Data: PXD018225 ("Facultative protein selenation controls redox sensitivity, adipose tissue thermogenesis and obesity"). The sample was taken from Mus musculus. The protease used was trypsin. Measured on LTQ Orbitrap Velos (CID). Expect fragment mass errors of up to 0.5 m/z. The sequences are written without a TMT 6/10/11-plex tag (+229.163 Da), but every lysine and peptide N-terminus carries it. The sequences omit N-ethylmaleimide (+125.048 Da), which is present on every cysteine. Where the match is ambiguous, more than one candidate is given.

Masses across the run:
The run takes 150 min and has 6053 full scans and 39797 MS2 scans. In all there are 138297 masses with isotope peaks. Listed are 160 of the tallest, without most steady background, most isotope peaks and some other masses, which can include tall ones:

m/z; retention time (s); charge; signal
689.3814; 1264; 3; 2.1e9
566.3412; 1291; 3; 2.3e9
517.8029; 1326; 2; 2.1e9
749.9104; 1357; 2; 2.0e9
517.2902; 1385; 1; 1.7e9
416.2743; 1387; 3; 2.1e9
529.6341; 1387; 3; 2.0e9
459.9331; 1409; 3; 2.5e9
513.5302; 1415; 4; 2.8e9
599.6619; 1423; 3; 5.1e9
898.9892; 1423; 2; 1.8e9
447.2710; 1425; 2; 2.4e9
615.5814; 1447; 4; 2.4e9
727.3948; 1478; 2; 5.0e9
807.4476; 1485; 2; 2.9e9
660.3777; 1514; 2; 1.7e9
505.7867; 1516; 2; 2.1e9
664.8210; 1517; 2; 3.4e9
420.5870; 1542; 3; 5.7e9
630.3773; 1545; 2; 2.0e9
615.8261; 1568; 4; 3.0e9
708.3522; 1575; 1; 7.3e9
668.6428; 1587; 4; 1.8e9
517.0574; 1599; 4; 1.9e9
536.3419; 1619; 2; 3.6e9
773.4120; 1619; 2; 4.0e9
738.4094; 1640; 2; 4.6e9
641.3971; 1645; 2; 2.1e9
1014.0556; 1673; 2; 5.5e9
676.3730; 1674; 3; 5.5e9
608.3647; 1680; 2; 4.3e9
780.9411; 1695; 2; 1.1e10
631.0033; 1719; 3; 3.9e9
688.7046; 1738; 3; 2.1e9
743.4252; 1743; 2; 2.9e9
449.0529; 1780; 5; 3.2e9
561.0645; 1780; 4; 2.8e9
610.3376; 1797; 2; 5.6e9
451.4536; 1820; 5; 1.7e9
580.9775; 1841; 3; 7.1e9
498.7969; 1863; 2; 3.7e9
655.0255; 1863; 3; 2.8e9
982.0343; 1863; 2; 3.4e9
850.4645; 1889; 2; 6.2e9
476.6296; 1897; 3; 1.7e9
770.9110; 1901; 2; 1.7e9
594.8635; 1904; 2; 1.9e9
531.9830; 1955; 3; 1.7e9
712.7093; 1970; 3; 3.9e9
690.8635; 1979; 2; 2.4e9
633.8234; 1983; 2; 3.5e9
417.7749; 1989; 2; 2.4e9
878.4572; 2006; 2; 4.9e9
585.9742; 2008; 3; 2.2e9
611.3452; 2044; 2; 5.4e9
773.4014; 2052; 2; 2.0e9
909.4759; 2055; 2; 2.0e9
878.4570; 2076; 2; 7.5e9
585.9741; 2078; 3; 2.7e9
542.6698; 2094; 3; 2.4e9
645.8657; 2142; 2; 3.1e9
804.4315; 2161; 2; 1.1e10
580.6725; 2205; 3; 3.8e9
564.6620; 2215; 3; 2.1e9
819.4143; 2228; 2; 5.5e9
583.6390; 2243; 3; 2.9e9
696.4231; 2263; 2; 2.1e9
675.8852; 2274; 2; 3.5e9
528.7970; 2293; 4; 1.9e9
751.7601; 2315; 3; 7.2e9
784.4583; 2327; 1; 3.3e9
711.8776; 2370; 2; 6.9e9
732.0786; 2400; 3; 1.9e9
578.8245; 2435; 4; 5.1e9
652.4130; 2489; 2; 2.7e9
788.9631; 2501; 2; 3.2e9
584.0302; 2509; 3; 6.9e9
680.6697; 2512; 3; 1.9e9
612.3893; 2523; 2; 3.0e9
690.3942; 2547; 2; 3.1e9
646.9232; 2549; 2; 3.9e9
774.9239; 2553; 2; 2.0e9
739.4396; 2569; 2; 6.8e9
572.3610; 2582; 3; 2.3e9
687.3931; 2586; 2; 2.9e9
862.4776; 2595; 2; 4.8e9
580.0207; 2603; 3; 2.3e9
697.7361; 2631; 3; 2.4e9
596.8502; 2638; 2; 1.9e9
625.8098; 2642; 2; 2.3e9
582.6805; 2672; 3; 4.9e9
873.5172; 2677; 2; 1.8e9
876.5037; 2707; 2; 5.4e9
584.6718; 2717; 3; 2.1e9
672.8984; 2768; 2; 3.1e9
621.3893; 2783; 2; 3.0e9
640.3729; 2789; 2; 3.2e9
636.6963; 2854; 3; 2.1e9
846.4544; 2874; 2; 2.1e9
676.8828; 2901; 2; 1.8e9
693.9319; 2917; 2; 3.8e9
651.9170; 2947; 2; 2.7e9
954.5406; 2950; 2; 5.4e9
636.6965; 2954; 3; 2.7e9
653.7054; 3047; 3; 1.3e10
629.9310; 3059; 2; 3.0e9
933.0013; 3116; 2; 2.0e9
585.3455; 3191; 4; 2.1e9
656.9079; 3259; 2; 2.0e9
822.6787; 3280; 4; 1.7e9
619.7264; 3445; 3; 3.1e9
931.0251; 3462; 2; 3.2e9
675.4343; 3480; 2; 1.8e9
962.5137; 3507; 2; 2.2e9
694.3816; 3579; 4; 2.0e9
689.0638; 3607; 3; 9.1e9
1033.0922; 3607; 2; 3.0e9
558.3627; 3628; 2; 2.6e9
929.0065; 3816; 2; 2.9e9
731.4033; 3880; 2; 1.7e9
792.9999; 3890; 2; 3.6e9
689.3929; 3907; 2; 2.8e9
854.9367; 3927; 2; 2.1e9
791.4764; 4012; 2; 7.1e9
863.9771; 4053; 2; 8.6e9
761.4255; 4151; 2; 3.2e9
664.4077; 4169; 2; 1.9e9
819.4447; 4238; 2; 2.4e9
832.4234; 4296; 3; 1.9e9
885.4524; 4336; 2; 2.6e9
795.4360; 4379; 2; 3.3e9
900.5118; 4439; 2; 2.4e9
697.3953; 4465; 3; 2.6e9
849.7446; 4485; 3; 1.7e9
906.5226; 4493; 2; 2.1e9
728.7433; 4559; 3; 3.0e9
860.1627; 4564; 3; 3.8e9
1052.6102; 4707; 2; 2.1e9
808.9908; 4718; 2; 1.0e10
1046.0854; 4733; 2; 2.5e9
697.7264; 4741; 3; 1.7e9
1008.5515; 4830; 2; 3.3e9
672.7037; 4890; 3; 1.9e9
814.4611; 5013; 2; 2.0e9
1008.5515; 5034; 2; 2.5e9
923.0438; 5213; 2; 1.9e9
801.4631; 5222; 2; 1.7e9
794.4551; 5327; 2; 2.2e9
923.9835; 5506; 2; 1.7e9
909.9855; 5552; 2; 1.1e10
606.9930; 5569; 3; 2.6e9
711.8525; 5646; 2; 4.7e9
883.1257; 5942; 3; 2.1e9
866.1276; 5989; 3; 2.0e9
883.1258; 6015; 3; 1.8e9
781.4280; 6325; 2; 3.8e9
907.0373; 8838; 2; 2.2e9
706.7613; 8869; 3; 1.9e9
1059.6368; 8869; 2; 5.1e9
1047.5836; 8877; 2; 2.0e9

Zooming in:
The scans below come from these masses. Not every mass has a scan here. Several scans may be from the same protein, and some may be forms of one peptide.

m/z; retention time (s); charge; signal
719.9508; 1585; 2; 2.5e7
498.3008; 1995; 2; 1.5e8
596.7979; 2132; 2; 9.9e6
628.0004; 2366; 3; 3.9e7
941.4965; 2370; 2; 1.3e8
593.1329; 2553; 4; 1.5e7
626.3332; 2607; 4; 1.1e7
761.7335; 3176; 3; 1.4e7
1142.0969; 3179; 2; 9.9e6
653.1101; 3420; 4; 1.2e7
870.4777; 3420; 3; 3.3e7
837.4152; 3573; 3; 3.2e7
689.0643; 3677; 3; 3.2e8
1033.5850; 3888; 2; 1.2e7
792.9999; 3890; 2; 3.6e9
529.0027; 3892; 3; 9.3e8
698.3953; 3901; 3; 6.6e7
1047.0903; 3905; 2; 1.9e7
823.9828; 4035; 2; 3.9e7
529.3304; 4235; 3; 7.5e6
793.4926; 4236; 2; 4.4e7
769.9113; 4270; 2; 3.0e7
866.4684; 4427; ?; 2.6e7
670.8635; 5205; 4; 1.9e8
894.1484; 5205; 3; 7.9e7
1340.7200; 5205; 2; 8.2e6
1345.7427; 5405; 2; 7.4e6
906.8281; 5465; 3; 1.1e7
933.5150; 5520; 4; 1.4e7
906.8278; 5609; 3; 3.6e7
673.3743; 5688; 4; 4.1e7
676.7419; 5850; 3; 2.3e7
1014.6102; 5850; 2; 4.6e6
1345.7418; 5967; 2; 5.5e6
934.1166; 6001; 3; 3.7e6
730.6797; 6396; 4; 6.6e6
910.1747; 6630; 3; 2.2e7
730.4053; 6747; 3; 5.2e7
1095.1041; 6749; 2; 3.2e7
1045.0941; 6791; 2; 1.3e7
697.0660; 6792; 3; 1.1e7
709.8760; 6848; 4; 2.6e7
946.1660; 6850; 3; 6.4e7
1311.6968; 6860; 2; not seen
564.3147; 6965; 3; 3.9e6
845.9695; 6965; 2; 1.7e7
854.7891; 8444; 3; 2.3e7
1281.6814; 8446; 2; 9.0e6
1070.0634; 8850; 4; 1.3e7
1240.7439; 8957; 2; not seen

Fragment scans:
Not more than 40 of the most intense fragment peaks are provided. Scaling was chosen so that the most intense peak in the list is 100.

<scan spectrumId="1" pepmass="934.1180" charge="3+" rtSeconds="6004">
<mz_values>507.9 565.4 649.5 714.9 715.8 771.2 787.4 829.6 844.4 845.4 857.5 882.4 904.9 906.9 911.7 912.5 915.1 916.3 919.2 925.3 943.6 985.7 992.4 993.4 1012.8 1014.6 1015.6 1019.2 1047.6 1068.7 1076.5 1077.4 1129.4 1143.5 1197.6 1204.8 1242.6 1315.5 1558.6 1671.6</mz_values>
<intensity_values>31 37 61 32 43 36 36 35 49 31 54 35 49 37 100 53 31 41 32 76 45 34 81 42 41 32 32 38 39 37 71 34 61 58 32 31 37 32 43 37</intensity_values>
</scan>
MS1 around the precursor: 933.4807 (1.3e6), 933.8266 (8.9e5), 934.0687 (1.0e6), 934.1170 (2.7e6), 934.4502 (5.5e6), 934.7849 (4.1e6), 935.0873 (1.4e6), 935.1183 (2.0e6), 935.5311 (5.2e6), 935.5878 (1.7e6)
Assignment: Q(-17.03)YPWGVAEVENGEHCDFTILR
Probability correct: 0.70
Assignments:
- 649.5: y5
- 992.4: y7
- 1129.4: y8
- 565.4: y8++
- 1315.5: y10
- 715.8: y11++
- 1558.6: y12
- 829.6: y13++
- 787.4: b4
- 844.4: b5
- 943.6: b6
- 1014.6: b7
- 1143.5: b8
- 1242.6: b9
- 1671.6: b13
- 904.9: b14++
- 1019.2: b15++
- 1076.5: b16++
- 845.4: b5 isotope
- 993.4: y7 isotope

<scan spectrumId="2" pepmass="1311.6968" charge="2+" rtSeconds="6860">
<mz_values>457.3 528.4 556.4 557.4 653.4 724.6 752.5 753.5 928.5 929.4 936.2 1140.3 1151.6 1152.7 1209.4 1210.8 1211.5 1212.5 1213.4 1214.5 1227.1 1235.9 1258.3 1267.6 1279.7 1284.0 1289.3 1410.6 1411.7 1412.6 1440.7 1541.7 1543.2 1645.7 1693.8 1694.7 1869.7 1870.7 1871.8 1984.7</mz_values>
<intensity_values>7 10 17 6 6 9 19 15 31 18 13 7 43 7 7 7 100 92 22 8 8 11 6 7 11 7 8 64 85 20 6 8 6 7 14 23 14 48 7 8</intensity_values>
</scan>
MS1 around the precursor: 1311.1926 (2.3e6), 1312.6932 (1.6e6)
Assignment: INVPVPQFGGGDPADIIHDFQR with an M+1 precursor
Probability correct: 0.90
Assignments:
- 928.5: y7
- 1211.5: y10
- 1440.7: y13
- 1869.7: y17
- 1140.3: y21++
- 457.3: b2
- 556.4: b3
- 653.4: b4
- 752.5: b5
- 1410.6: b12
- 1693.8: b15
- 528.4: a3
- 724.6: a5
- 1210.8: a10
- 1267.6: a11
- 557.4: b3 isotope
- 929.4: y7 isotope
- 1212.5: y10 isotope

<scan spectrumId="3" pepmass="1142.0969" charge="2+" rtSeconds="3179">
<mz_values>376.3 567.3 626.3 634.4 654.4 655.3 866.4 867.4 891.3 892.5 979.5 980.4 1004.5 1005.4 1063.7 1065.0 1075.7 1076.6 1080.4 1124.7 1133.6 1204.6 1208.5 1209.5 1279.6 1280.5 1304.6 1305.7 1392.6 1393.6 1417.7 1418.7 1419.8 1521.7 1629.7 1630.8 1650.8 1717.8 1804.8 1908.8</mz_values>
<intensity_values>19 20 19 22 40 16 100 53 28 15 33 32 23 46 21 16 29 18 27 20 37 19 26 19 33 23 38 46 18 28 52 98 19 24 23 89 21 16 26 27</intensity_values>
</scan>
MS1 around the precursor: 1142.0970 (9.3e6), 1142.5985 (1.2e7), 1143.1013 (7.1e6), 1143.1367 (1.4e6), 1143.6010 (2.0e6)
Assignment: SYSSPDITQALQEEEK
Probability correct: 0.99
Assignments:
- 376.3: y1
- 634.4: y3
- 891.3: y5
- 1004.5: y6
- 1075.7: y7
- 1304.6: y9
- 1417.7: y10
- 1629.7: y12
- 567.3: b3
- 654.4: b4
- 866.4: b6
- 979.5: b7
- 1080.4: b8
- 1208.5: b9
- 1279.6: b10
- 1392.6: b11
- 626.3: a4
- 655.3: b4 isotope
- 867.4: b6 isotope
- 892.5: y5 isotope
- 1076.6: y7 isotope
- 1209.5: b9 isotope
- 1280.5: b10 isotope

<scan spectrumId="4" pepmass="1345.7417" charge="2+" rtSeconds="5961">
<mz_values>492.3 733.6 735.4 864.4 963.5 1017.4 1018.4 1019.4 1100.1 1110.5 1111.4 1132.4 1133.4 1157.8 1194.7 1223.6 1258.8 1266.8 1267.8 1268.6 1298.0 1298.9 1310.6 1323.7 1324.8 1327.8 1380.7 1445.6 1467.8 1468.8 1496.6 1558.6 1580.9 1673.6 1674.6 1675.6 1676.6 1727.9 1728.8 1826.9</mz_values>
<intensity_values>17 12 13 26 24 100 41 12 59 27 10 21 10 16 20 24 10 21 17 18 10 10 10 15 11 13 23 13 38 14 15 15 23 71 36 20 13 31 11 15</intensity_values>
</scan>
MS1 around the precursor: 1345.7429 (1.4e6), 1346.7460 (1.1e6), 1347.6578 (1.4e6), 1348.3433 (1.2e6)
Assignment: FDGGEEVFLSGEFNSLKK
Probability correct: 0.99
Assignments:
- 733.6: y2
- 1194.7: y6
- 1323.7: y7
- 1380.7: y8
- 1467.8: y9
- 1580.9: y10
- 1727.9: y11
- 1826.9: y12
- 1100.1: y16++
- 1157.8: y17++
- 492.3: b2
- 735.4: b5
- 963.5: b7
- 1110.5: b8
- 1223.6: b9
- 1310.6: b10
- 1496.6: b12
- 864.4: b6 or y11++
- 1111.4: b8 isotope
- 1324.8: y7 isotope
- 1468.8: y9 isotope
- 1728.8: y11 isotope

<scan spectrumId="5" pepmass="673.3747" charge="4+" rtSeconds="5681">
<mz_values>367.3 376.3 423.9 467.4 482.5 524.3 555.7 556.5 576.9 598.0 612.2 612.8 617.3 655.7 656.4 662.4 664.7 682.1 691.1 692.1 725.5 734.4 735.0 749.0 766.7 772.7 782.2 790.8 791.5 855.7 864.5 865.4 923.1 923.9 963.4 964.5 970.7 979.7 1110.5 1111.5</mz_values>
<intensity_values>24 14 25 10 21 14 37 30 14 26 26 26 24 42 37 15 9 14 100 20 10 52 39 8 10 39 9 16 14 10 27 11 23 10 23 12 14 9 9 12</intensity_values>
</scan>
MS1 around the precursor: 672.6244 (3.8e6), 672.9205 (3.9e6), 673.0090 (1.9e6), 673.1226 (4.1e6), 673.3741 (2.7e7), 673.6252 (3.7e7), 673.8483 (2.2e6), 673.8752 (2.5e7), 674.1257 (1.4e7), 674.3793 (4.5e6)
Assignment: FDGGEEVFLSGEFNSLKK
Probability correct: 0.99
Assignments:
- 376.3: y1
- 367.3: y2++
- 423.9: y3++
- 467.4: y4++
- 524.3: y5++
- 598.0: y6++
- 662.4: y7++
- 691.1: y8++
- 734.4: y9++
- 790.8: y10++
- 576.9: y11+++
- 963.4: b7
- 1110.5: b8
- 555.7: b8++
- 612.2: b9++
- 655.7: b10++
- 749.0: b12++
- 923.1: b15++
- 979.7: b16++
- 725.5: y9-H2O++
- 864.5: y11++ or b6
- 964.5: b7 isotope

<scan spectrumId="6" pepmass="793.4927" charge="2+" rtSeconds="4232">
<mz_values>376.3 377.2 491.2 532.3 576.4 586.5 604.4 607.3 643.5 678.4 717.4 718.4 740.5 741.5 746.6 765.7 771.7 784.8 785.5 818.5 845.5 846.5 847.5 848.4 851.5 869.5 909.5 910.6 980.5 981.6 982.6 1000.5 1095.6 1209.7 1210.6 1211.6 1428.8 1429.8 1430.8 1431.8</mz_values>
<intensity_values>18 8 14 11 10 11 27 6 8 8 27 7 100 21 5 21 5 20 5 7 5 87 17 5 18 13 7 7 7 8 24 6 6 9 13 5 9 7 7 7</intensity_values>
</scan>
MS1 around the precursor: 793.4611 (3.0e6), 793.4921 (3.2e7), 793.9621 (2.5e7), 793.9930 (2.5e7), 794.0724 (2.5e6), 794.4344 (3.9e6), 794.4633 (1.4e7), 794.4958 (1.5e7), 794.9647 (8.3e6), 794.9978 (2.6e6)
Assignment: FNIIQ(+0.98)PGPIK
Probability correct: 0.99
Assignments:
- 376.3: y1
- 586.5: y3
- 643.5: y4
- 740.5: y5
- 869.5: y6
- 982.6: y7
- 1095.6: y8
- 1209.7: y9
- 377.2: b1
- 491.2: b2
- 604.4: b3
- 717.4: b4
- 846.5: b5
- 1000.5: b7
- 1210.6: b9
- 851.5: y6-H2O
- 576.4: a3
- 818.5: a5
- 784.8: precursor-H2O++
- 718.4: b4 isotope
- 741.5: y5 isotope
- 847.5: b5 isotope
- 1211.6: b9 isotope

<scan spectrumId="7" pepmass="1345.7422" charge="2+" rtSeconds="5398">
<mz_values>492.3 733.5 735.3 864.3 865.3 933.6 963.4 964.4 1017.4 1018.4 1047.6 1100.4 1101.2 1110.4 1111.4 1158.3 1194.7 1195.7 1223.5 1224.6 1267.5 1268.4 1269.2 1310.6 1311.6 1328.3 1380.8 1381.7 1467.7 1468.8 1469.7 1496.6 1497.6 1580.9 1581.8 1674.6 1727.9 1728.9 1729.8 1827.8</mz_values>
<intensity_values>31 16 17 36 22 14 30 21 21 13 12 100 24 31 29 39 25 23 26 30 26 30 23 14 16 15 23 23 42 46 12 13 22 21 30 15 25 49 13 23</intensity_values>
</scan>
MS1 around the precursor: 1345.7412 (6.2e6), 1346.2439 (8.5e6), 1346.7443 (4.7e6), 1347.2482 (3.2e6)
Same precursor as scan 4, but 9 min earlier. The peaks in common include scan 4's b12, y2, y6, y8, y9, y10, y11 and y16++.
Assignment: FDGGEEVFLSGEFNSLKK
Probability correct: 0.99
Assignments:
- 733.5: y2
- 933.6: y4
- 1047.6: y5
- 1194.7: y6
- 1380.8: y8
- 1467.7: y9
- 1580.9: y10
- 1727.9: y11
- 1100.4: y16++
- 492.3: b2
- 735.3: b5
- 864.3: b6
- 963.4: b7
- 1110.4: b8
- 1223.5: b9
- 1310.6: b10
- 1496.6: b12
- 1158.3: b17++
- 1827.8: b15-NH3
- 865.3: b6 isotope
- 964.4: b7 isotope
- 1195.7: y6 isotope
- 1381.7: y8 isotope
- 1468.8: y9 isotope

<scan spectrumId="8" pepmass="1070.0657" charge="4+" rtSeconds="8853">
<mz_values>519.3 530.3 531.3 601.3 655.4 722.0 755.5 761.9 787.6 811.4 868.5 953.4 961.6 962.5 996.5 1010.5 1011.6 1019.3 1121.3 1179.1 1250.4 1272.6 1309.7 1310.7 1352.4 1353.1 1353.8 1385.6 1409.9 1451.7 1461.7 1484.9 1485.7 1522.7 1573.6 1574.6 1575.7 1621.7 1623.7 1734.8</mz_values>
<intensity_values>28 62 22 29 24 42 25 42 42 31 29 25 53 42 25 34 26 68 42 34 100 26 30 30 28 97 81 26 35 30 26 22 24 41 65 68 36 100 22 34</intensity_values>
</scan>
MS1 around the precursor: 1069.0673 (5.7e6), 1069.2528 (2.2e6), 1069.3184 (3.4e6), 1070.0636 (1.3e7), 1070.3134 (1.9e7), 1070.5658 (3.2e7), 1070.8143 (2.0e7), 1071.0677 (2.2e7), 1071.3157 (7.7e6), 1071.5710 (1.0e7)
Assignment: FCSGDLGPESILPDTQLLDPMLAEAPTTPLAQAPGK
Probability correct: 0.60
Assignments:
- 530.3: y3
- 601.3: y4
- 1010.5: y8
- 1309.7: y11
- 655.4: y11++
- 755.5: y13++
- 961.6: y17++
- 1019.3: y18++
- 1353.1: y24++
- 1121.3: b18++
- 1484.9: b25++
- 1573.6: b12 or y28++
- 531.3: y3 isotope
- 1011.6: y8 isotope
- 1310.7: y11 isotope

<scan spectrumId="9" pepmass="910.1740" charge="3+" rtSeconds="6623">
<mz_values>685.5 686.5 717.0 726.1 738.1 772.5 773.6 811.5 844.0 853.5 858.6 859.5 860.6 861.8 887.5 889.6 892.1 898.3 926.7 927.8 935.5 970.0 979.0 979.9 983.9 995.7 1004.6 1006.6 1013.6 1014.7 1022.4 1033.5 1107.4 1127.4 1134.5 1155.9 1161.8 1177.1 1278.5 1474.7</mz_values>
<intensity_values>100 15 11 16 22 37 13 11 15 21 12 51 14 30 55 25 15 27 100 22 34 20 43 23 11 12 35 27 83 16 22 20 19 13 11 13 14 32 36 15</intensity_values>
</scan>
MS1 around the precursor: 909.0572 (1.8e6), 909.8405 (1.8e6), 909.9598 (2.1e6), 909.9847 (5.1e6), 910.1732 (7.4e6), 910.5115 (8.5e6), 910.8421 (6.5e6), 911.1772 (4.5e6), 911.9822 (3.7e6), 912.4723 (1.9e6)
Assignment: VQMTSLGSTGSPVFTFSSPIVK
Probability correct: 0.99
Assignments:
- 685.5: y4
- 772.5: y5
- 859.5: y6
- 1006.6: y7
- 726.1: y11++
- 892.1: y15++
- 889.6: b6
- 1033.5: b8
- 1134.5: b9
- 1278.5: b11
- 1474.7: b13
- 738.1: b13++
- 811.5: b14++
- 861.8: b15++
- 935.5: b16++
- 979.0: b17++
- 1022.4: b18++
- 1177.1: b21++
- 717.0: y11-H2O++
- 926.7: b16-H2O++
- 970.0: b17-H2O++
- 1013.6: b18-H2O++
- 686.5: y4 isotope
- 773.6: y5 isotope
- 860.6: y6 isotope

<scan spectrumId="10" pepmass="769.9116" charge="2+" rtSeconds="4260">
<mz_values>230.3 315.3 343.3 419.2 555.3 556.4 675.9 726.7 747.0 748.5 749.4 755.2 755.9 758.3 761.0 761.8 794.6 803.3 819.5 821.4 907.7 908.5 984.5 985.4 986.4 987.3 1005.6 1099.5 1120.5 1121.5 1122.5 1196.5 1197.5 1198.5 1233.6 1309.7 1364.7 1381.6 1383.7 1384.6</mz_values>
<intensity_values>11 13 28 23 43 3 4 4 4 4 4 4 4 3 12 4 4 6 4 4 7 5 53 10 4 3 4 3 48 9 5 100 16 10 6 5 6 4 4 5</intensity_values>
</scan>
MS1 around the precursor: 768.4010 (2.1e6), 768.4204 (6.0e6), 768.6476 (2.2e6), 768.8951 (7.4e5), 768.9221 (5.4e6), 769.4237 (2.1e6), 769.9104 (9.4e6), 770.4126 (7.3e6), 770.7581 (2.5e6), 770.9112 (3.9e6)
Assignment: LPDYSSIDIMR
Probability correct: 0.99
Assignments:
- 419.2: y3
- 821.4: y7
- 984.5: y8
- 1099.5: y9
- 1196.5: y10
- 343.3: b1
- 555.3: b3
- 1005.6: b7
- 1120.5: b8
- 1233.6: b9
- 1364.7: b10
- 315.3: a1
- 761.0: precursor-H2O++
- 556.4: b3 isotope
- 985.4: y8 isotope
- 1121.5: b8 isotope
- 1197.5: y10 isotope

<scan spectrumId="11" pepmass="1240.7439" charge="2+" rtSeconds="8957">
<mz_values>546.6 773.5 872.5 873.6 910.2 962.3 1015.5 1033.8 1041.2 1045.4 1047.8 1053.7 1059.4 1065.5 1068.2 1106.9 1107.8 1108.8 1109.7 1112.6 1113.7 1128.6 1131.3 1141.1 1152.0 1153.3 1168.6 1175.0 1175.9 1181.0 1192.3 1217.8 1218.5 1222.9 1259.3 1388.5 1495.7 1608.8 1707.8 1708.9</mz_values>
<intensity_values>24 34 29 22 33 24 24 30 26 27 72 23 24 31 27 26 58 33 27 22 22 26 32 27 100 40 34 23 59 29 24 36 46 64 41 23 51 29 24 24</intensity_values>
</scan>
Assignment: TITDIVLN(+0.98)GTAYVTLEIGK
Probability correct: 0.25
Assignments:
- 546.6: y3
- 1222.9: y9
- 1495.7: y12
- 1608.8: y13
- 1707.8: y14
- 773.5: b5
- 872.5: b6
- 1708.9: y14 isotope

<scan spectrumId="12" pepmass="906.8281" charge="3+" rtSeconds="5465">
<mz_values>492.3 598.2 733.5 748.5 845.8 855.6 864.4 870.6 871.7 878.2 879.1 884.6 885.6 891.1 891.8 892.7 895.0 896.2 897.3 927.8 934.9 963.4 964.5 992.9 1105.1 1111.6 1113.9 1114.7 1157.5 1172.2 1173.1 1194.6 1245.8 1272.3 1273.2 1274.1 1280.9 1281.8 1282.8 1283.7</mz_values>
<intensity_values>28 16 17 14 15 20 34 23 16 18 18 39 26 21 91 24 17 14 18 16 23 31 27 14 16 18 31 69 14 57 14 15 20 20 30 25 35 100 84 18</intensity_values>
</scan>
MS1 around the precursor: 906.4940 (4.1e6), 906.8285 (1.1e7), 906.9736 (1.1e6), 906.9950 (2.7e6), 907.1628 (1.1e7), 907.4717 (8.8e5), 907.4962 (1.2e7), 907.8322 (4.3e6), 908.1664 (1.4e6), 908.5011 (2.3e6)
Assignment: FDGGEEVFLS(+27.99)GEFNSLKK
Probability correct: 0.35
Assignments:
- 733.5: y2
- 1194.6: y6
- 598.2: y6++
- 748.5: y9++
- 992.9: y13++
- 1113.9: y16++
- 492.3: b2
- 864.4: b6
- 963.4: b7
- 1105.1: y16-H2O++
- 884.6: b14-H2O++
- 927.8: y12++ or b15-H2O++

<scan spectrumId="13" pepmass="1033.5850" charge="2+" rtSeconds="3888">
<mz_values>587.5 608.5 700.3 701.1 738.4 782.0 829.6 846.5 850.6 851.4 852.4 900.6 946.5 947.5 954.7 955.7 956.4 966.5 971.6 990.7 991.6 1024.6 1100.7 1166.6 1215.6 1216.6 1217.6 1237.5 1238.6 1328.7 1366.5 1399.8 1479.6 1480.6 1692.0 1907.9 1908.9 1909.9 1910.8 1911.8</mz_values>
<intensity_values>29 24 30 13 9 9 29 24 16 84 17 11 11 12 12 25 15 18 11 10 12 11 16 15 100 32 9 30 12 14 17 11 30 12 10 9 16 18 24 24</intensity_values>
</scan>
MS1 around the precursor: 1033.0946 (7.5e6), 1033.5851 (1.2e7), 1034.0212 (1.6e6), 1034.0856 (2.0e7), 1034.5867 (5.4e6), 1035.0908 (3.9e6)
Assignment: KLEAAEDIAYQ(+0.98)LSR
Probability correct: 0.98
Assignments:
- 738.4: y6
- 851.4: y7
- 966.5: y8
- 1166.6: y10
- 1237.5: y11
- 1366.5: y12
- 1479.6: y13
- 587.5: b1
- 700.3: b2
- 829.6: b3
- 900.6: b4
- 971.6: b5
- 1100.7: b6
- 1215.6: b7
- 608.5: b7++
- 1328.7: b8
- 1399.8: b9
- 782.0: b10++
- 1692.0: b11
- 846.5: b11++
- 946.5: b13++
- 954.7: b5-NH3
- 1024.6: precursor-H2O++
- 852.4: y7 isotope
- 1216.6: b7 isotope
- 1238.6: y11 isotope
- 1480.6: y13 isotope

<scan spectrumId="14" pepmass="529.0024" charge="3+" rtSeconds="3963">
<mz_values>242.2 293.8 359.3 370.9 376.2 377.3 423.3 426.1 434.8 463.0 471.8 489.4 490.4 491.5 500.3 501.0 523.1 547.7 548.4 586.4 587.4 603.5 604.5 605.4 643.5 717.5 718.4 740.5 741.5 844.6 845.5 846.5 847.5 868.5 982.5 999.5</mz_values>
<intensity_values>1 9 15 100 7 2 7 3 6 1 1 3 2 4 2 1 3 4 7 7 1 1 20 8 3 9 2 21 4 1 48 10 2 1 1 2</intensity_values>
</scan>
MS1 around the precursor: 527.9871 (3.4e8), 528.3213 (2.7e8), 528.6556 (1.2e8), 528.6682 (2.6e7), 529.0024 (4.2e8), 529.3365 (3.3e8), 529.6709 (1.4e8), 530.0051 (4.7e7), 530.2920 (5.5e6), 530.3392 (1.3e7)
Against scan 6, the neutral mass is about 0.99 Da lighter. The peaks in common include scan 6's b1, b3, b4, y1, y3, y4 and y5.
Assignment: FNIIQPGPIK
Probability correct: 0.99
Assignments:
- 376.2: y1
- 489.4: y2
- 586.4: y3
- 293.8: y3++
- 643.5: y4
- 740.5: y5
- 370.9: y5++
- 868.5: y6
- 434.8: y6++
- 377.3: b1
- 604.5: b3
- 717.5: b4
- 845.5: b5
- 423.3: b5++
- 999.5: b7
- 500.3: b7++
- 359.3: y1-NH3 or b4++
- 523.1: precursor-H2O+++
- 587.4: y3 isotope
- 718.4: b4 isotope
- 741.5: y5 isotope
- 846.5: b5 isotope

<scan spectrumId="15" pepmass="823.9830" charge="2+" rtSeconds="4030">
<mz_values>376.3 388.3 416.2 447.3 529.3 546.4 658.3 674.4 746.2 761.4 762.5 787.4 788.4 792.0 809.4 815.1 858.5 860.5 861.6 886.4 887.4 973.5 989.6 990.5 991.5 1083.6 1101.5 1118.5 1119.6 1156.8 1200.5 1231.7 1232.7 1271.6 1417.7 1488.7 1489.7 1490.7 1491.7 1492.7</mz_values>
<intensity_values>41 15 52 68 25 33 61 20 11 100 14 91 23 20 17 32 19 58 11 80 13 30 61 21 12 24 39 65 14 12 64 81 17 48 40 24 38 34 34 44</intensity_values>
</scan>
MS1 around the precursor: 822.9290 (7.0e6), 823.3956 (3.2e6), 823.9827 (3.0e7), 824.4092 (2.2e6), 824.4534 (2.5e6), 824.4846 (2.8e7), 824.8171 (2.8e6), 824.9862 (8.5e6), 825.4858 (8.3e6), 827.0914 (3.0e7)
Assignment: WLEEVSQVAK
Probability correct: 0.99
Assignments:
- 376.3: y1
- 447.3: y2
- 546.4: y3
- 674.4: y4
- 761.4: y5
- 860.5: y6
- 989.6: y7
- 1118.5: y8
- 1231.7: y9
- 416.2: b1
- 529.3: b2
- 658.3: b3
- 787.4: b4
- 886.4: b5
- 973.5: b6
- 1101.5: b7
- 1200.5: b8
- 1271.6: b9
- 1083.6: b7-H2O
- 388.3: a1
- 858.5: a5
- 815.1: precursor-H2O++
- 762.5: y5 isotope
- 788.4: b4 isotope
- 861.6: y6 isotope
- 887.4: b5 isotope
- 990.5: y7 isotope
- 1119.6: y8 isotope
- 1232.7: y9 isotope

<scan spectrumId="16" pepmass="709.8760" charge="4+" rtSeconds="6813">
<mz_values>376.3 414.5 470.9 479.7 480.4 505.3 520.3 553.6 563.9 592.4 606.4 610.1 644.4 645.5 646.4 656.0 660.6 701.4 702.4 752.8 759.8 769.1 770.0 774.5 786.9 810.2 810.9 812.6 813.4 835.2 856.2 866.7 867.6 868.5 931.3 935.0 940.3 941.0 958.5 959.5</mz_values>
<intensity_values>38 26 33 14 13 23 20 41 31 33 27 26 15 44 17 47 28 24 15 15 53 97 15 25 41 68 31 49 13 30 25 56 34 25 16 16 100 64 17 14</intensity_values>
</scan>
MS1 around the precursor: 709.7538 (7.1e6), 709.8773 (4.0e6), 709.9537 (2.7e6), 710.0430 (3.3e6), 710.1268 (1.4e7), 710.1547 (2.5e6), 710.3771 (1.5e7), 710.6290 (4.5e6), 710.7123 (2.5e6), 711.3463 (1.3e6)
Assignment: STLINSLFLTDLYSPEYPGPSHR
Probability correct: 0.99
Assignments:
- 520.3: y9++
- 563.9: y10++
- 645.5: y11++
- 759.8: y13++
- 810.2: y14++
- 866.7: y15++
- 940.3: y16++
- 644.4: b4
- 958.5: b7
- 774.5: b12++
- 856.2: b13++
- 553.6: y5 or b8++

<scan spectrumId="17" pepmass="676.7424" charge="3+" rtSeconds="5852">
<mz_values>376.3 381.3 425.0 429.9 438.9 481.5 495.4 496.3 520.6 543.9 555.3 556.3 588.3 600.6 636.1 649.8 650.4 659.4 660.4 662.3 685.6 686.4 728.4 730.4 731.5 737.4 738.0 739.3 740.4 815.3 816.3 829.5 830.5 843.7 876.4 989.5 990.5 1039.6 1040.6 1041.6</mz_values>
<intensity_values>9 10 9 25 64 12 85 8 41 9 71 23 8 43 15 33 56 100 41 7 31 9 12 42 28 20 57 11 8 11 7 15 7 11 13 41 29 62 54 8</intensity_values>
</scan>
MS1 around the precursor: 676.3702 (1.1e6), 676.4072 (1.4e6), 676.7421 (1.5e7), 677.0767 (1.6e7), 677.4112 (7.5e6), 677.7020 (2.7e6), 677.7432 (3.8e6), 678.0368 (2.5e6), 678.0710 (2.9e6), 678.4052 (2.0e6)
Assignment: IPDPSHLPLVAPWK
Probability correct: 0.99
Assignments:
- 376.3: y1
- 659.4: y3
- 730.4: y4
- 829.5: y5
- 1039.6: y7
- 520.6: y7++
- 737.4: y11++
- 843.7: y13++
- 555.3: b3
- 739.3: b5
- 876.4: b6
- 438.9: b6++
- 989.5: b7
- 495.4: b7++
- 543.9: b8++
- 600.6: b9++
- 649.8: b10++
- 685.6: b11++
- 728.4: y11-H2O++
- 556.3: b3 isotope
- 660.4: y3 isotope
- 830.5: y5 isotope
- 990.5: b7 isotope

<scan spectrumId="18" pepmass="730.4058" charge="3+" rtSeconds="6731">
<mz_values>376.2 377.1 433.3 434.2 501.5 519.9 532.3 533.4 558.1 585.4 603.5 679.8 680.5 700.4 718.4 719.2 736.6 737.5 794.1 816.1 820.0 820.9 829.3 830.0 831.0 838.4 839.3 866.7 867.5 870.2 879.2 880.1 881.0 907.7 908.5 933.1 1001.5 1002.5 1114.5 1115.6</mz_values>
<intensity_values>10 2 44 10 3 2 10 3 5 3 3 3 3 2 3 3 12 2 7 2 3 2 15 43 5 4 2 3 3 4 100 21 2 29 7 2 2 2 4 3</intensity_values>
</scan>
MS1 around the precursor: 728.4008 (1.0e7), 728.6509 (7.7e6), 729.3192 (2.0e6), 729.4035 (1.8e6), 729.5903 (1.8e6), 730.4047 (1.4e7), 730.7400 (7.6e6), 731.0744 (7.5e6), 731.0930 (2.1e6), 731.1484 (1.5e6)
Assignment: APCIVYIDEIDAVGK
Probability correct: 0.99
Assignments:
- 376.2: y1
- 433.3: y2
- 532.3: y3
- 603.5: y4
- 718.4: y5
- 838.4: b5
- 1001.5: b6
- 1114.5: b7
- 679.8: b9++
- 736.6: b10++
- 829.3: b12++
- 879.2: b13++
- 907.7: b14++
- 585.4: y4-H2O
- 700.4: y5-H2O
- 377.1: y1 isotope
- 434.2: y2 isotope
- 533.4: y3 isotope
- 839.3: b5 isotope
- 1115.6: b7 isotope

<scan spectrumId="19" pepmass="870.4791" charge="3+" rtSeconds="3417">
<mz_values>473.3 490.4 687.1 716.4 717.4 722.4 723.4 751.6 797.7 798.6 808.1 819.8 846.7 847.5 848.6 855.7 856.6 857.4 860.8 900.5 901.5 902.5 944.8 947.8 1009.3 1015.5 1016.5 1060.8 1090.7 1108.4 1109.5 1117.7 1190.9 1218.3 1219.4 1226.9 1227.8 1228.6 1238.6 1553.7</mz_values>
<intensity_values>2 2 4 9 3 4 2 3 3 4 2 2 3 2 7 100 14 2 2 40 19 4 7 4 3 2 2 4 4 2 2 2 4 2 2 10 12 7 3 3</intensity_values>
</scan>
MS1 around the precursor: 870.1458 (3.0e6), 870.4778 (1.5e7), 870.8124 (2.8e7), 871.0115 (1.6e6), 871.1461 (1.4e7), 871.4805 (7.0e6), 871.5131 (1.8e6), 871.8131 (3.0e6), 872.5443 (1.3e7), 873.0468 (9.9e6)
Assignment: SLYESWLEKDPSPENK
Probability correct: 0.99
Assignments:
- 490.4: y2
- 716.4: y4
- 900.5: y6
- 1015.5: y7
- 687.1: y8++
- 751.6: y9++
- 808.1: y10++
- 944.8: y12++
- 1009.3: y13++
- 722.4: b4
- 855.7: b10++
- 947.8: b12++
- 1060.8: b14++
- 1117.7: b15++
- 473.3: y2-NH3
- 717.4: y4 isotope
- 723.4: b4 isotope
- 901.5: y6 isotope
- 1016.5: y7 isotope

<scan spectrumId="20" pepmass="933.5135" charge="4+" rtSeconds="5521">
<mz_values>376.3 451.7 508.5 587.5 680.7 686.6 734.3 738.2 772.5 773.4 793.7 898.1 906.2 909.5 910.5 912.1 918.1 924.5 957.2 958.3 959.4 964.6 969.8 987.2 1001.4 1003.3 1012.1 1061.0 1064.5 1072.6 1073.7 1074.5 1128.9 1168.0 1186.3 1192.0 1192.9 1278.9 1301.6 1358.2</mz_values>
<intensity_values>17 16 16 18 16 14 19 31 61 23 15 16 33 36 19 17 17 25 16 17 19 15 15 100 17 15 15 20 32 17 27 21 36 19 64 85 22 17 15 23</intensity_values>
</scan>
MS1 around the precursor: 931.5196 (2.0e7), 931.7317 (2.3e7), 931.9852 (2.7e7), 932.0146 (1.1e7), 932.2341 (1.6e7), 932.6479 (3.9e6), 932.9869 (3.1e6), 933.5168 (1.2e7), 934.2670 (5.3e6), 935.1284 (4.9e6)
Assignment: FKPAIGTWDCDTCLVQNKPEAVK with an M+1 precursor
Probability correct: 0.99
Assignments:
- 376.3: y1
- 772.5: y5
- 686.6: y8++
- 957.2: y12++
- 1128.9: y14++
- 1186.3: y15++
- 1278.9: y16++
- 1358.2: y18++
- 734.3: b2
- 451.7: b4++
- 508.5: b5++
- 1072.6: b6
- 587.5: b7++
- 680.7: b8++
- 738.2: b9++
- 909.5: b11++
- 1074.5: b13++
- 1301.6: b17++
- 987.2: b18+++
- 906.2: y11++ or y18+++
- 773.4: y5 isotope

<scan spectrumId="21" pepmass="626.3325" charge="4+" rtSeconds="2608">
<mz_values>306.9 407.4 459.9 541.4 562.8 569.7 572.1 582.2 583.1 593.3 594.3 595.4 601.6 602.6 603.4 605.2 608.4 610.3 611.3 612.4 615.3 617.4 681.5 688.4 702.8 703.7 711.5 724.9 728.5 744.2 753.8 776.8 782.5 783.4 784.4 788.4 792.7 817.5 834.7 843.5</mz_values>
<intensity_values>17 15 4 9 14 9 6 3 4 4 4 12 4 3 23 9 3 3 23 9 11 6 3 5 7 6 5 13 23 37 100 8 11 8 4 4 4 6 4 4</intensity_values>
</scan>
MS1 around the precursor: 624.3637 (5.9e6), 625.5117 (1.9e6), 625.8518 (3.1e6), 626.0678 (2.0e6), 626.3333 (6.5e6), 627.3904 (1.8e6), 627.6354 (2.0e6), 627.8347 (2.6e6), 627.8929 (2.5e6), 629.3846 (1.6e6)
Assignment: TPLFETYSDWDRETKR
Probability correct: 0.99
Assignments:
- 711.5: y9++
- 843.5: y11++
- 562.8: y11+++
- 724.9: y15+++
- 541.4: b3
- 688.4: b4
- 817.5: b5
- 776.8: b15+++
- 615.3: y3-H2O

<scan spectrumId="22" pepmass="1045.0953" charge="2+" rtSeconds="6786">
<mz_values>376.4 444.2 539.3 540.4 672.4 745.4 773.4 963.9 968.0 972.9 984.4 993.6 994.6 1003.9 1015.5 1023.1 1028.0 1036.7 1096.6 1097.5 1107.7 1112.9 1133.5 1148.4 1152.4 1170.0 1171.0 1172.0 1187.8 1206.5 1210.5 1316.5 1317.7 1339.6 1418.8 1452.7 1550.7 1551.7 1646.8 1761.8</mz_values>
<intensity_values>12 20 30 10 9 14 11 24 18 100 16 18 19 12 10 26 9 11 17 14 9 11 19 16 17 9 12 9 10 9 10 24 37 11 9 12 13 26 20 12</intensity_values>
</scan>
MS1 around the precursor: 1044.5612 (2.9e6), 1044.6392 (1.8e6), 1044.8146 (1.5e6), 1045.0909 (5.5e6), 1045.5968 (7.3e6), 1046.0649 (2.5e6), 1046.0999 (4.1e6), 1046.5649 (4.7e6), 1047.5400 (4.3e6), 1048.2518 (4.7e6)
Assignment: VDCTPLLNQLVYK
Probability correct: 0.99
Assignments:
- 376.4: y1
- 539.3: y2
- 993.6: y6
- 444.2: b2
- 672.4: b3
- 773.4: b4
- 1096.6: b7
- 1210.5: b8
- 1550.7: b11
- 745.4: a4
- 540.4: y2 isotope
- 1097.5: b7 isotope

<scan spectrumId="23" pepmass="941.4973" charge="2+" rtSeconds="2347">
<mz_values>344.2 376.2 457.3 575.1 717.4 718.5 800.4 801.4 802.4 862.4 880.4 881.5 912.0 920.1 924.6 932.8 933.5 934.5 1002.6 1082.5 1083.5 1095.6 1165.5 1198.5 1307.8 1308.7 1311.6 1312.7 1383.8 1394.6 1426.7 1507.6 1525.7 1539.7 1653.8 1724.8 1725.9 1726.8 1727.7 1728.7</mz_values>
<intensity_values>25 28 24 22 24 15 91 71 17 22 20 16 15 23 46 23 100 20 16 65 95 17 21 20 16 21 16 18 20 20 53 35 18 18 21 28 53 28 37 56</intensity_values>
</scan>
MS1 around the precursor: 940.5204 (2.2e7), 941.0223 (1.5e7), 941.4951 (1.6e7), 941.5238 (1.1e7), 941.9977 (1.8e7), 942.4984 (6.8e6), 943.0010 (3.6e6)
Assignment: NINNDTTYCIK
Probability correct: 0.99
Assignments:
- 376.2: y1
- 717.4: y3
- 880.4: y4
- 1082.5: y6
- 1311.6: y8
- 344.2: b1
- 457.3: b2
- 800.4: b5
- 1002.6: b7
- 1165.5: b8
- 862.4: y4-H2O
- 932.8: precursor-H2O++

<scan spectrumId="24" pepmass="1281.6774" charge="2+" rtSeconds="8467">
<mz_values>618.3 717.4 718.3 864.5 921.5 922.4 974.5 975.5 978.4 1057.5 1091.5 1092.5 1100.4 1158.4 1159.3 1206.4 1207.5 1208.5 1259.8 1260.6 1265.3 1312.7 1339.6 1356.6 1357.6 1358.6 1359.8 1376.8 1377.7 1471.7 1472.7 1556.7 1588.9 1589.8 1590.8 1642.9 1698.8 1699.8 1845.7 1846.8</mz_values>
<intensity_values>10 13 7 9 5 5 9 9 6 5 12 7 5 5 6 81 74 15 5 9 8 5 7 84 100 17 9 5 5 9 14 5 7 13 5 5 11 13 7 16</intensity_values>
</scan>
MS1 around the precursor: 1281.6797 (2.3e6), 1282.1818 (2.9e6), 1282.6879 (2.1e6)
Assignment: DSWVFGGIDPTTGTAVLQEIAR
Probability correct: 0.90
Assignments:
- 1057.5: y10
- 1158.4: y11
- 1259.8: y12
- 1356.6: y13
- 1471.7: y14
- 1698.8: y17
- 1845.7: y18
- 618.3: b3
- 717.4: b4
- 864.5: b5
- 921.5: b6
- 978.4: b7
- 1091.5: b8
- 1206.4: b9
- 1339.6: y13-NH3
- 1100.4: y21-H2O++
- 718.3: b4 isotope
- 1092.5: b8 isotope
- 1207.5: b9 isotope
- 1699.8: y17 isotope

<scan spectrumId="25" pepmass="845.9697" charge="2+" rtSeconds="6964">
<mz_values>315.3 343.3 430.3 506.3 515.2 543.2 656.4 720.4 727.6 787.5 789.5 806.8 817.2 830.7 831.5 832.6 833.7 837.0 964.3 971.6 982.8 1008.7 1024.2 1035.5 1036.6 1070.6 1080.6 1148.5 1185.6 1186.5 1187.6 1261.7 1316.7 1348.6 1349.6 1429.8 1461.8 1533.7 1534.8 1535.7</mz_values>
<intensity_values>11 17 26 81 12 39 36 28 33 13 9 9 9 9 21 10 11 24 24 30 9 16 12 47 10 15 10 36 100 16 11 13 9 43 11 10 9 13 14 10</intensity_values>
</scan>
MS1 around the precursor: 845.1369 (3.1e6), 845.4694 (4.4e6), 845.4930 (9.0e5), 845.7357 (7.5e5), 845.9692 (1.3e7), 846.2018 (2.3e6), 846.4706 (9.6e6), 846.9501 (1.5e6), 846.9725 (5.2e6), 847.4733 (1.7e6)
Assignment: LSLLADEVDMLSR
Probability correct: 0.99
Assignments:
- 506.3: y4
- 720.4: y6
- 964.3: y8
- 1035.5: y9
- 1148.5: y10
- 1261.7: y11
- 1348.6: y12
- 343.3: b1
- 430.3: b2
- 543.2: b3
- 656.4: b4
- 727.6: b5
- 971.6: b7
- 1070.6: b8
- 1185.6: b9
- 1316.7: b10
- 1429.8: b11
- 831.5: y7-H2O
- 315.3: a1
- 515.2: a3
- 837.0: precursor-H2O++
- 832.6: y7-H2O isotope
- 1036.6: y9 isotope
- 1186.5: b9 isotope
- 1349.6: y12 isotope

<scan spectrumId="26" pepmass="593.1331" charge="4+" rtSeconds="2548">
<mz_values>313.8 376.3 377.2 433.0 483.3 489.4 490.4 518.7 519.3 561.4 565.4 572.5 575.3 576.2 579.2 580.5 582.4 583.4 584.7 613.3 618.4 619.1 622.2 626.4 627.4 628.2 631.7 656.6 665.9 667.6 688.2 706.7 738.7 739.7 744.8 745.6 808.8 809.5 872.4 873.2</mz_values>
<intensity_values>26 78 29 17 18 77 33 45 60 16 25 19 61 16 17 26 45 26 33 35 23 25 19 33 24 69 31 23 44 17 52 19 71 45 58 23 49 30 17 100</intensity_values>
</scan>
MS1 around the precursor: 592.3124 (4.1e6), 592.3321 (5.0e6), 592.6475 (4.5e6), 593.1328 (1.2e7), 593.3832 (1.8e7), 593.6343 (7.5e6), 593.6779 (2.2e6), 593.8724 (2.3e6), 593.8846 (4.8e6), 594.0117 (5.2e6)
Assignment: GPVVPKPQLLQQHIK
Probability correct: 0.99
Assignments:
- 376.3: y1
- 489.4: y2
- 626.4: y3
- 313.8: y3++
- 619.1: y8++
- 667.6: y9++
- 483.3: b3
- 582.4: b4
- 631.7: b8++
- 688.2: b9++
- 744.8: b10++
- 808.8: b11++
- 872.4: b12++
- 490.4: y2 isotope

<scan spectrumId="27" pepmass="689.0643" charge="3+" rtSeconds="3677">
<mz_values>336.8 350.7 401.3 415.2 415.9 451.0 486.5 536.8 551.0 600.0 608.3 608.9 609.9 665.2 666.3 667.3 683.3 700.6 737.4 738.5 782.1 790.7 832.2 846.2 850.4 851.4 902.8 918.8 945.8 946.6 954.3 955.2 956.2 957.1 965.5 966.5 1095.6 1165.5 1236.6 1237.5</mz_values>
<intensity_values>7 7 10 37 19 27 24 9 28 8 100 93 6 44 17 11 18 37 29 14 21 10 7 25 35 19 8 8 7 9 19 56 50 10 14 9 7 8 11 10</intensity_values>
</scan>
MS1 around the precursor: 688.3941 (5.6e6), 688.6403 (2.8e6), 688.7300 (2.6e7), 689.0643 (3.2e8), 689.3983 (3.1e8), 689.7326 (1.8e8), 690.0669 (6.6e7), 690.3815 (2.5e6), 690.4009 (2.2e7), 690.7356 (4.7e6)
Compared with scan 13, this peptide measures about 0.98 Da lighter. Recurring here: that scan's b7++, b10++ and b11++.
Assignment: KLEAAEDIAYQLSR
Probability correct: 0.99
Assignments:
- 666.3: y5
- 737.4: y6
- 850.4: y7
- 965.5: y8
- 1165.5: y10
- 1236.6: y11
- 350.7: b2++
- 415.2: b3++
- 451.0: b4++
- 486.5: b5++
- 551.0: b6++
- 608.3: b7++
- 665.2: b8++
- 782.1: b10++
- 846.2: b11++
- 902.8: b12++
- 945.8: b13++
- 700.6: b9++ or b2
- 738.5: y6 isotope
- 851.4: y7 isotope
- 966.5: y8 isotope
- 1237.5: y11 isotope

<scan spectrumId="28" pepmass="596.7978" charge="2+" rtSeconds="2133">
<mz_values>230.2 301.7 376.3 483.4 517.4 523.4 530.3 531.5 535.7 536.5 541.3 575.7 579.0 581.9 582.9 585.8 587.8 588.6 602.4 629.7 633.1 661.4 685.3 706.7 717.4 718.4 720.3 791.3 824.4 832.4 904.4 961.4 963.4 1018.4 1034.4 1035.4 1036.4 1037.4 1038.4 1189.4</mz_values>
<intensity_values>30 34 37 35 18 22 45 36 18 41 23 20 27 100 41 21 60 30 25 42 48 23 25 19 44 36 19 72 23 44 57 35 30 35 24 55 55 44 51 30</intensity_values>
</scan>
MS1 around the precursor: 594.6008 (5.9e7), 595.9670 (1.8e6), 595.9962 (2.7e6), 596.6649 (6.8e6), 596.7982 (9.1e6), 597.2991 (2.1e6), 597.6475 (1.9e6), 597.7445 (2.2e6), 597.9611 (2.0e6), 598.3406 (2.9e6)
Assignment: MCMALGGR
Probability correct: 0.99
Assignments:
- 832.4: y7
- 720.3: b3
- 791.3: b4
- 904.4: b5
- 961.4: b6
- 1018.4: b7
- 587.8: precursor-H2O++

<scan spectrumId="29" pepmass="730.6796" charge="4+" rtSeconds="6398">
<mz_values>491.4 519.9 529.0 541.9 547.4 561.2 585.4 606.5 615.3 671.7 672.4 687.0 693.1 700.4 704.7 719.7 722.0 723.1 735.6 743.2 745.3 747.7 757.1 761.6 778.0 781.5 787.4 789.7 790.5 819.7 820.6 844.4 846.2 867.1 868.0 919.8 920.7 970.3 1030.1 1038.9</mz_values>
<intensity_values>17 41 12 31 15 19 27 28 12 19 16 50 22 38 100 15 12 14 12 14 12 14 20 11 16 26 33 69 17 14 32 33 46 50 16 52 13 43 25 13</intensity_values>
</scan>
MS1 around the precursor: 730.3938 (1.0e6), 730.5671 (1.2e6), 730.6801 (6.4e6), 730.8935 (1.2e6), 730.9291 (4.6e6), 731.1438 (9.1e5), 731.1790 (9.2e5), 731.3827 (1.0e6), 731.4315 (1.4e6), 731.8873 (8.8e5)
Assignment: DTDIAVHTFLGIPFAKPPVGPLR
Probability correct: 0.99
Assignments:
- 735.6: y7
- 704.7: y11++
- 789.7: y13++
- 846.2: y14++
- 919.8: y15++
- 970.3: y16++
- 1038.9: y17++
- 693.1: y17+++
- 787.4: y20+++
- 561.2: b3
- 745.3: b5
- 844.4: b6
- 491.4: b7++
- 541.9: b8++
- 615.3: b9++
- 700.4: b11++
- 757.1: b12++

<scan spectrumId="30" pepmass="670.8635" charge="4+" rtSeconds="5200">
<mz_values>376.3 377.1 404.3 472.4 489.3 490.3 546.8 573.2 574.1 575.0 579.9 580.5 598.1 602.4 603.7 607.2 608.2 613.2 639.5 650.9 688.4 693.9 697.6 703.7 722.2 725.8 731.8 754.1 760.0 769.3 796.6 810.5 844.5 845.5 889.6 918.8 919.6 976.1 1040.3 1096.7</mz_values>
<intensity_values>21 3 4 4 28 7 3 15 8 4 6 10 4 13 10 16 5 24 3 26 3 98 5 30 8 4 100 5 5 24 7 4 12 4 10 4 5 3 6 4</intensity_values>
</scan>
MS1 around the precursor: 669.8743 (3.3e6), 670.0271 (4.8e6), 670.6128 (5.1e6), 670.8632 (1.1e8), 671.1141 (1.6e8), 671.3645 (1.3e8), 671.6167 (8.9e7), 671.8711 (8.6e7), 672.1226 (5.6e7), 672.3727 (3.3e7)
Assignment: CDVRDPDMVHNTVLELIK
Probability correct: 0.99
Assignments:
- 376.3: y1
- 489.3: y2
- 602.4: y3
- 844.5: y5
- 703.7: y16+++
- 573.2: b2
- 613.2: b13+++
- 650.9: b14+++
- 1096.7: b16++
- 731.8: b16+++
- 769.3: b17+++
- 639.5: y9-H2O++
- 377.1: y1 isotope
- 490.3: y2 isotope
- 845.5: y5 isotope

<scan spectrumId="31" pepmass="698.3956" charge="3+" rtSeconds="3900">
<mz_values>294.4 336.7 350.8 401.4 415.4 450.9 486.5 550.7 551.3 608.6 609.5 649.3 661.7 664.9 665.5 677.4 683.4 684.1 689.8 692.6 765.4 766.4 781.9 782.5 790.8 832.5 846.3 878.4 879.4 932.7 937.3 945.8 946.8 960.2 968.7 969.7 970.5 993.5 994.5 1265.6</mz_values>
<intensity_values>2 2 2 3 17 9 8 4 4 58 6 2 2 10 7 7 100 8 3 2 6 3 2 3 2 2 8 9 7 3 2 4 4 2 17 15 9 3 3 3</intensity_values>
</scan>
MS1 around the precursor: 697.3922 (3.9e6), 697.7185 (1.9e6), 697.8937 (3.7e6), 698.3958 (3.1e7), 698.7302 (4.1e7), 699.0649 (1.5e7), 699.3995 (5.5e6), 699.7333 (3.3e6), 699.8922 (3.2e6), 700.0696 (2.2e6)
Compared with scan 27, this peptide measures about 27.99 Da heavier. Shared peaks include that scan's b2++, b3++, b4++, b5++, b7++, b8++, b10++ and b11++. Shifted by that mass, divided by the ion's charge: that scan's b13++ to 960.2, y6 to 765.4, y7 to 878.4, y8 to 993.5.
Assignment: KLEAAEDIAYQLS(+27.99)R
Probability correct: 0.85
Assignments:
- 765.4: y6
- 878.4: y7
- 993.5: y8
- 294.4: b1++
- 350.8: b2++
- 415.4: b3++
- 450.9: b4++
- 486.5: b5++
- 608.6: b7++
- 664.9: b8++
- 781.9: b10++
- 846.3: b11++
- 960.2: b13++
- 677.4: y5-NH3
- 683.4: b2-NH3
- 766.4: y6 isotope

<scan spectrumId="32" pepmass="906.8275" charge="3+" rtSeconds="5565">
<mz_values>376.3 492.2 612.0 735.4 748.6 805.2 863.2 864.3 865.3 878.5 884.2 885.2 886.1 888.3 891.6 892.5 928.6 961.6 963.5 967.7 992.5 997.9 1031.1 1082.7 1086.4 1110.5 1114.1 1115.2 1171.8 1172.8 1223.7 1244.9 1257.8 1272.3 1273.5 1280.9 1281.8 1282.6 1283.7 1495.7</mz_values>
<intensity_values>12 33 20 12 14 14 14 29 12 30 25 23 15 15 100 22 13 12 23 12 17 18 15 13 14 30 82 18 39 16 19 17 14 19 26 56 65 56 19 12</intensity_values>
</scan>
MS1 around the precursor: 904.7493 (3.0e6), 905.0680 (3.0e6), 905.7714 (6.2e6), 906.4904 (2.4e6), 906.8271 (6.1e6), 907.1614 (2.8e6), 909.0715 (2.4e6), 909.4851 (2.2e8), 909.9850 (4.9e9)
Compared with scan 7, the neutral mass is about 27.99 Da heavier. The peaks in common include that scan's b2, b5, b6, b7, b8 and b9. Moved by the same mass, divided by the ion's charge: that scan's y4 to 961.6, y9 to 1495.7, y16++ to 1114.1.
Assignment: FDGGEEVFLSGEFNS(+27.99)LKK
Probability correct: 0.85
Assignments:
- 376.3: y1
- 961.6: y4
- 612.0: y6++
- 1495.7: y9
- 748.6: y9++
- 805.2: y10++
- 878.5: y11++
- 992.5: y13++
- 1114.1: y16++
- 1171.8: y17++
- 492.2: b2
- 735.4: b5
- 864.3: b6
- 963.5: b7
- 1110.5: b8
- 1223.7: b9
- 865.3: b6 isotope

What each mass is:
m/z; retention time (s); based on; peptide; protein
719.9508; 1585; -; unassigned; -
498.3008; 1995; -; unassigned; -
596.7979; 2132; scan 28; MCMALGGR; Spg7
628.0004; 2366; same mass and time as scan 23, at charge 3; NINNDTTYCIK; Lactb2
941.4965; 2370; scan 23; NINNDTTYCIK; Lactb2
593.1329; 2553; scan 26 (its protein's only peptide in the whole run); GPVVPKPQLLQQHIK; Secisbp2l (rests on one peptide)
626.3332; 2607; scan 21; TPLFETYSDWDRETKR; Mtmr10
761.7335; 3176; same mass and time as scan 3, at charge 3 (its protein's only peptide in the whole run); SYSSPDITQALQEEEK; Usp8 (rests on one peptide)
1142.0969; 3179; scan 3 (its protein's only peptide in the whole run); SYSSPDITQALQEEEK; Usp8 (rests on one peptide)
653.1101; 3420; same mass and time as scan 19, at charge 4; SLYESWLEKDPSPENK; Naalad2
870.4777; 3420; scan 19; SLYESWLEKDPSPENK; Naalad2
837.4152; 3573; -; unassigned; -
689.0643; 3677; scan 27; KLEAAEDIAYQLSR; Phb1
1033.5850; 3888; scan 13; KLEAAEDIAYQ(+0.98)LSR; Phb1
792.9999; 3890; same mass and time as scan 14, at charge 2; FNIIQPGPIK; Decr1
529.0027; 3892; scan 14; FNIIQPGPIK; Decr1
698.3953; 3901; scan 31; KLEAAEDIAYQLS(+27.99)R; Phb1
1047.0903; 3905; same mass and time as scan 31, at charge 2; KLEAAEDIAYQLS(+27.99)R; Phb1
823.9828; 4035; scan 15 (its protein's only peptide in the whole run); WLEEVSQVAK; Numbl (rests on one peptide)
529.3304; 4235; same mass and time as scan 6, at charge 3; FNIIQ(+0.98)PGPIK; Decr1
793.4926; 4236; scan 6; FNIIQ(+0.98)PGPIK; Decr1
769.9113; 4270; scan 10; LPDYSSIDIMR; Trip12
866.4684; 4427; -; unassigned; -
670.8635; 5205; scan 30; CDVRDPDMVHNTVLELIK; Decr1
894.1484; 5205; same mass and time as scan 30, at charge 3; CDVRDPDMVHNTVLELIK; Decr1
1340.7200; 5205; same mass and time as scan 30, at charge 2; CDVRDPDMVHNTVLELIK; Decr1
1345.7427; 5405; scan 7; FDGGEEVFLSGEFNSLKK; Decr1
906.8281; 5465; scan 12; FDGGEEVFLS(+27.99)GEFNSLKK (only a guess); Decr1, if the peptide is right
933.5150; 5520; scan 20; FKPAIGTWDCDTCLVQNKPEAVK with an M+1 precursor; Nup153
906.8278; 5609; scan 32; FDGGEEVFLSGEFNS(+27.99)LKK; Decr1
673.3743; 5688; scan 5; FDGGEEVFLSGEFNSLKK; Decr1
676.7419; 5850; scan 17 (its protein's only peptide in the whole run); IPDPSHLPLVAPWK; Slc36a1 (rests on one peptide)
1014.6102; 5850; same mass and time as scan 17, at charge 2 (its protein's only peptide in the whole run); IPDPSHLPLVAPWK; Slc36a1 (rests on one peptide)
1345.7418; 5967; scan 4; FDGGEEVFLSGEFNSLKK; Decr1
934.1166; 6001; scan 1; Q(-17.03)YPWGVAEVENGEHCDFTILR (uncertain); Septin7, if the peptide is right
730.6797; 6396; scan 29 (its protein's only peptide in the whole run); DTDIAVHTFLGIPFAKPPVGPLR; Ces2e (rests on one peptide)
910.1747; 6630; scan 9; VQMTSLGSTGSPVFTFSSPIVK; Nup153
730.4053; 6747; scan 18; APCIVYIDEIDAVGK; Spg7
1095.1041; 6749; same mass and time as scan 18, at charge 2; APCIVYIDEIDAVGK; Spg7
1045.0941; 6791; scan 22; VDCTPLLNQLVYK; Naalad2
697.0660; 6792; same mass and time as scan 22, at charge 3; VDCTPLLNQLVYK; Naalad2
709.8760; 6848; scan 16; STLINSLFLTDLYSPEYPGPSHR; Septin7
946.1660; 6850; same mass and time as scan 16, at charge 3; STLINSLFLTDLYSPEYPGPSHR; Septin7
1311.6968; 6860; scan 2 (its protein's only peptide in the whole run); INVPVPQFGGGDPADIIHDFQR with an M+1 precursor; Itm2c (rests on one peptide)
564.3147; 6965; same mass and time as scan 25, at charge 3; LSLLADEVDMLSR; Mtmr10
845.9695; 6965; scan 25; LSLLADEVDMLSR; Mtmr10
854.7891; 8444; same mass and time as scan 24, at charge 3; DSWVFGGIDPTTGTAVLQEIAR; Naalad2
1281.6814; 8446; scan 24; DSWVFGGIDPTTGTAVLQEIAR; Naalad2
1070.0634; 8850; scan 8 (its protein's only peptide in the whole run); FCSGDLGPESILPDTQLLDPMLAEAPTTPLAQAPGK (uncertain); Slc27a1, if the peptide is right (rests on one peptide)
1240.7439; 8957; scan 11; TITDIVLN(+0.98)GTAYVTLEIGK (only a guess); Decr1, if the peptide is right

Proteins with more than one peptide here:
- Scans 4, 5, 6, 7, 14, 30 and 32: 3 peptides of 2,4-dienoyl-CoA reductase [(3E)-enoyl-CoA-producing], mitochondrial (Decr1, Q9CQ62). These scans cover residues 116-133, 235-244 and 299-316 of its 335 residues. Scans 11 and 12 may belong here too.
- Scans 9 and 20: 2 peptides of Nuclear pore complex protein Nup153 (Nup153, E9Q3G8). These scans cover residues 510-531 and 714-736 of its 1462 residues.
- Scans 18 and 28: 2 peptides of Mitochondrial inner membrane m-AAA protease component paraplegin (Spg7, Q3ULF4). These scans cover residues 401-415 and 626-633 of its 781 residues.
- Scans 19, 22 and 24: 3 peptides of N-acetylated-alpha-linked acidic dipeptidase 2 (Naalad2, Q9CZR2). These scans cover residues 369-390, 454-466 and 482-497 of its 740 residues.
- Scans 21 and 25: 2 peptides of Myotubularin-related protein 10 (Mtmr10, Q7TPM9). These scans cover residues 214-229 and 678-690 of its 771 residues.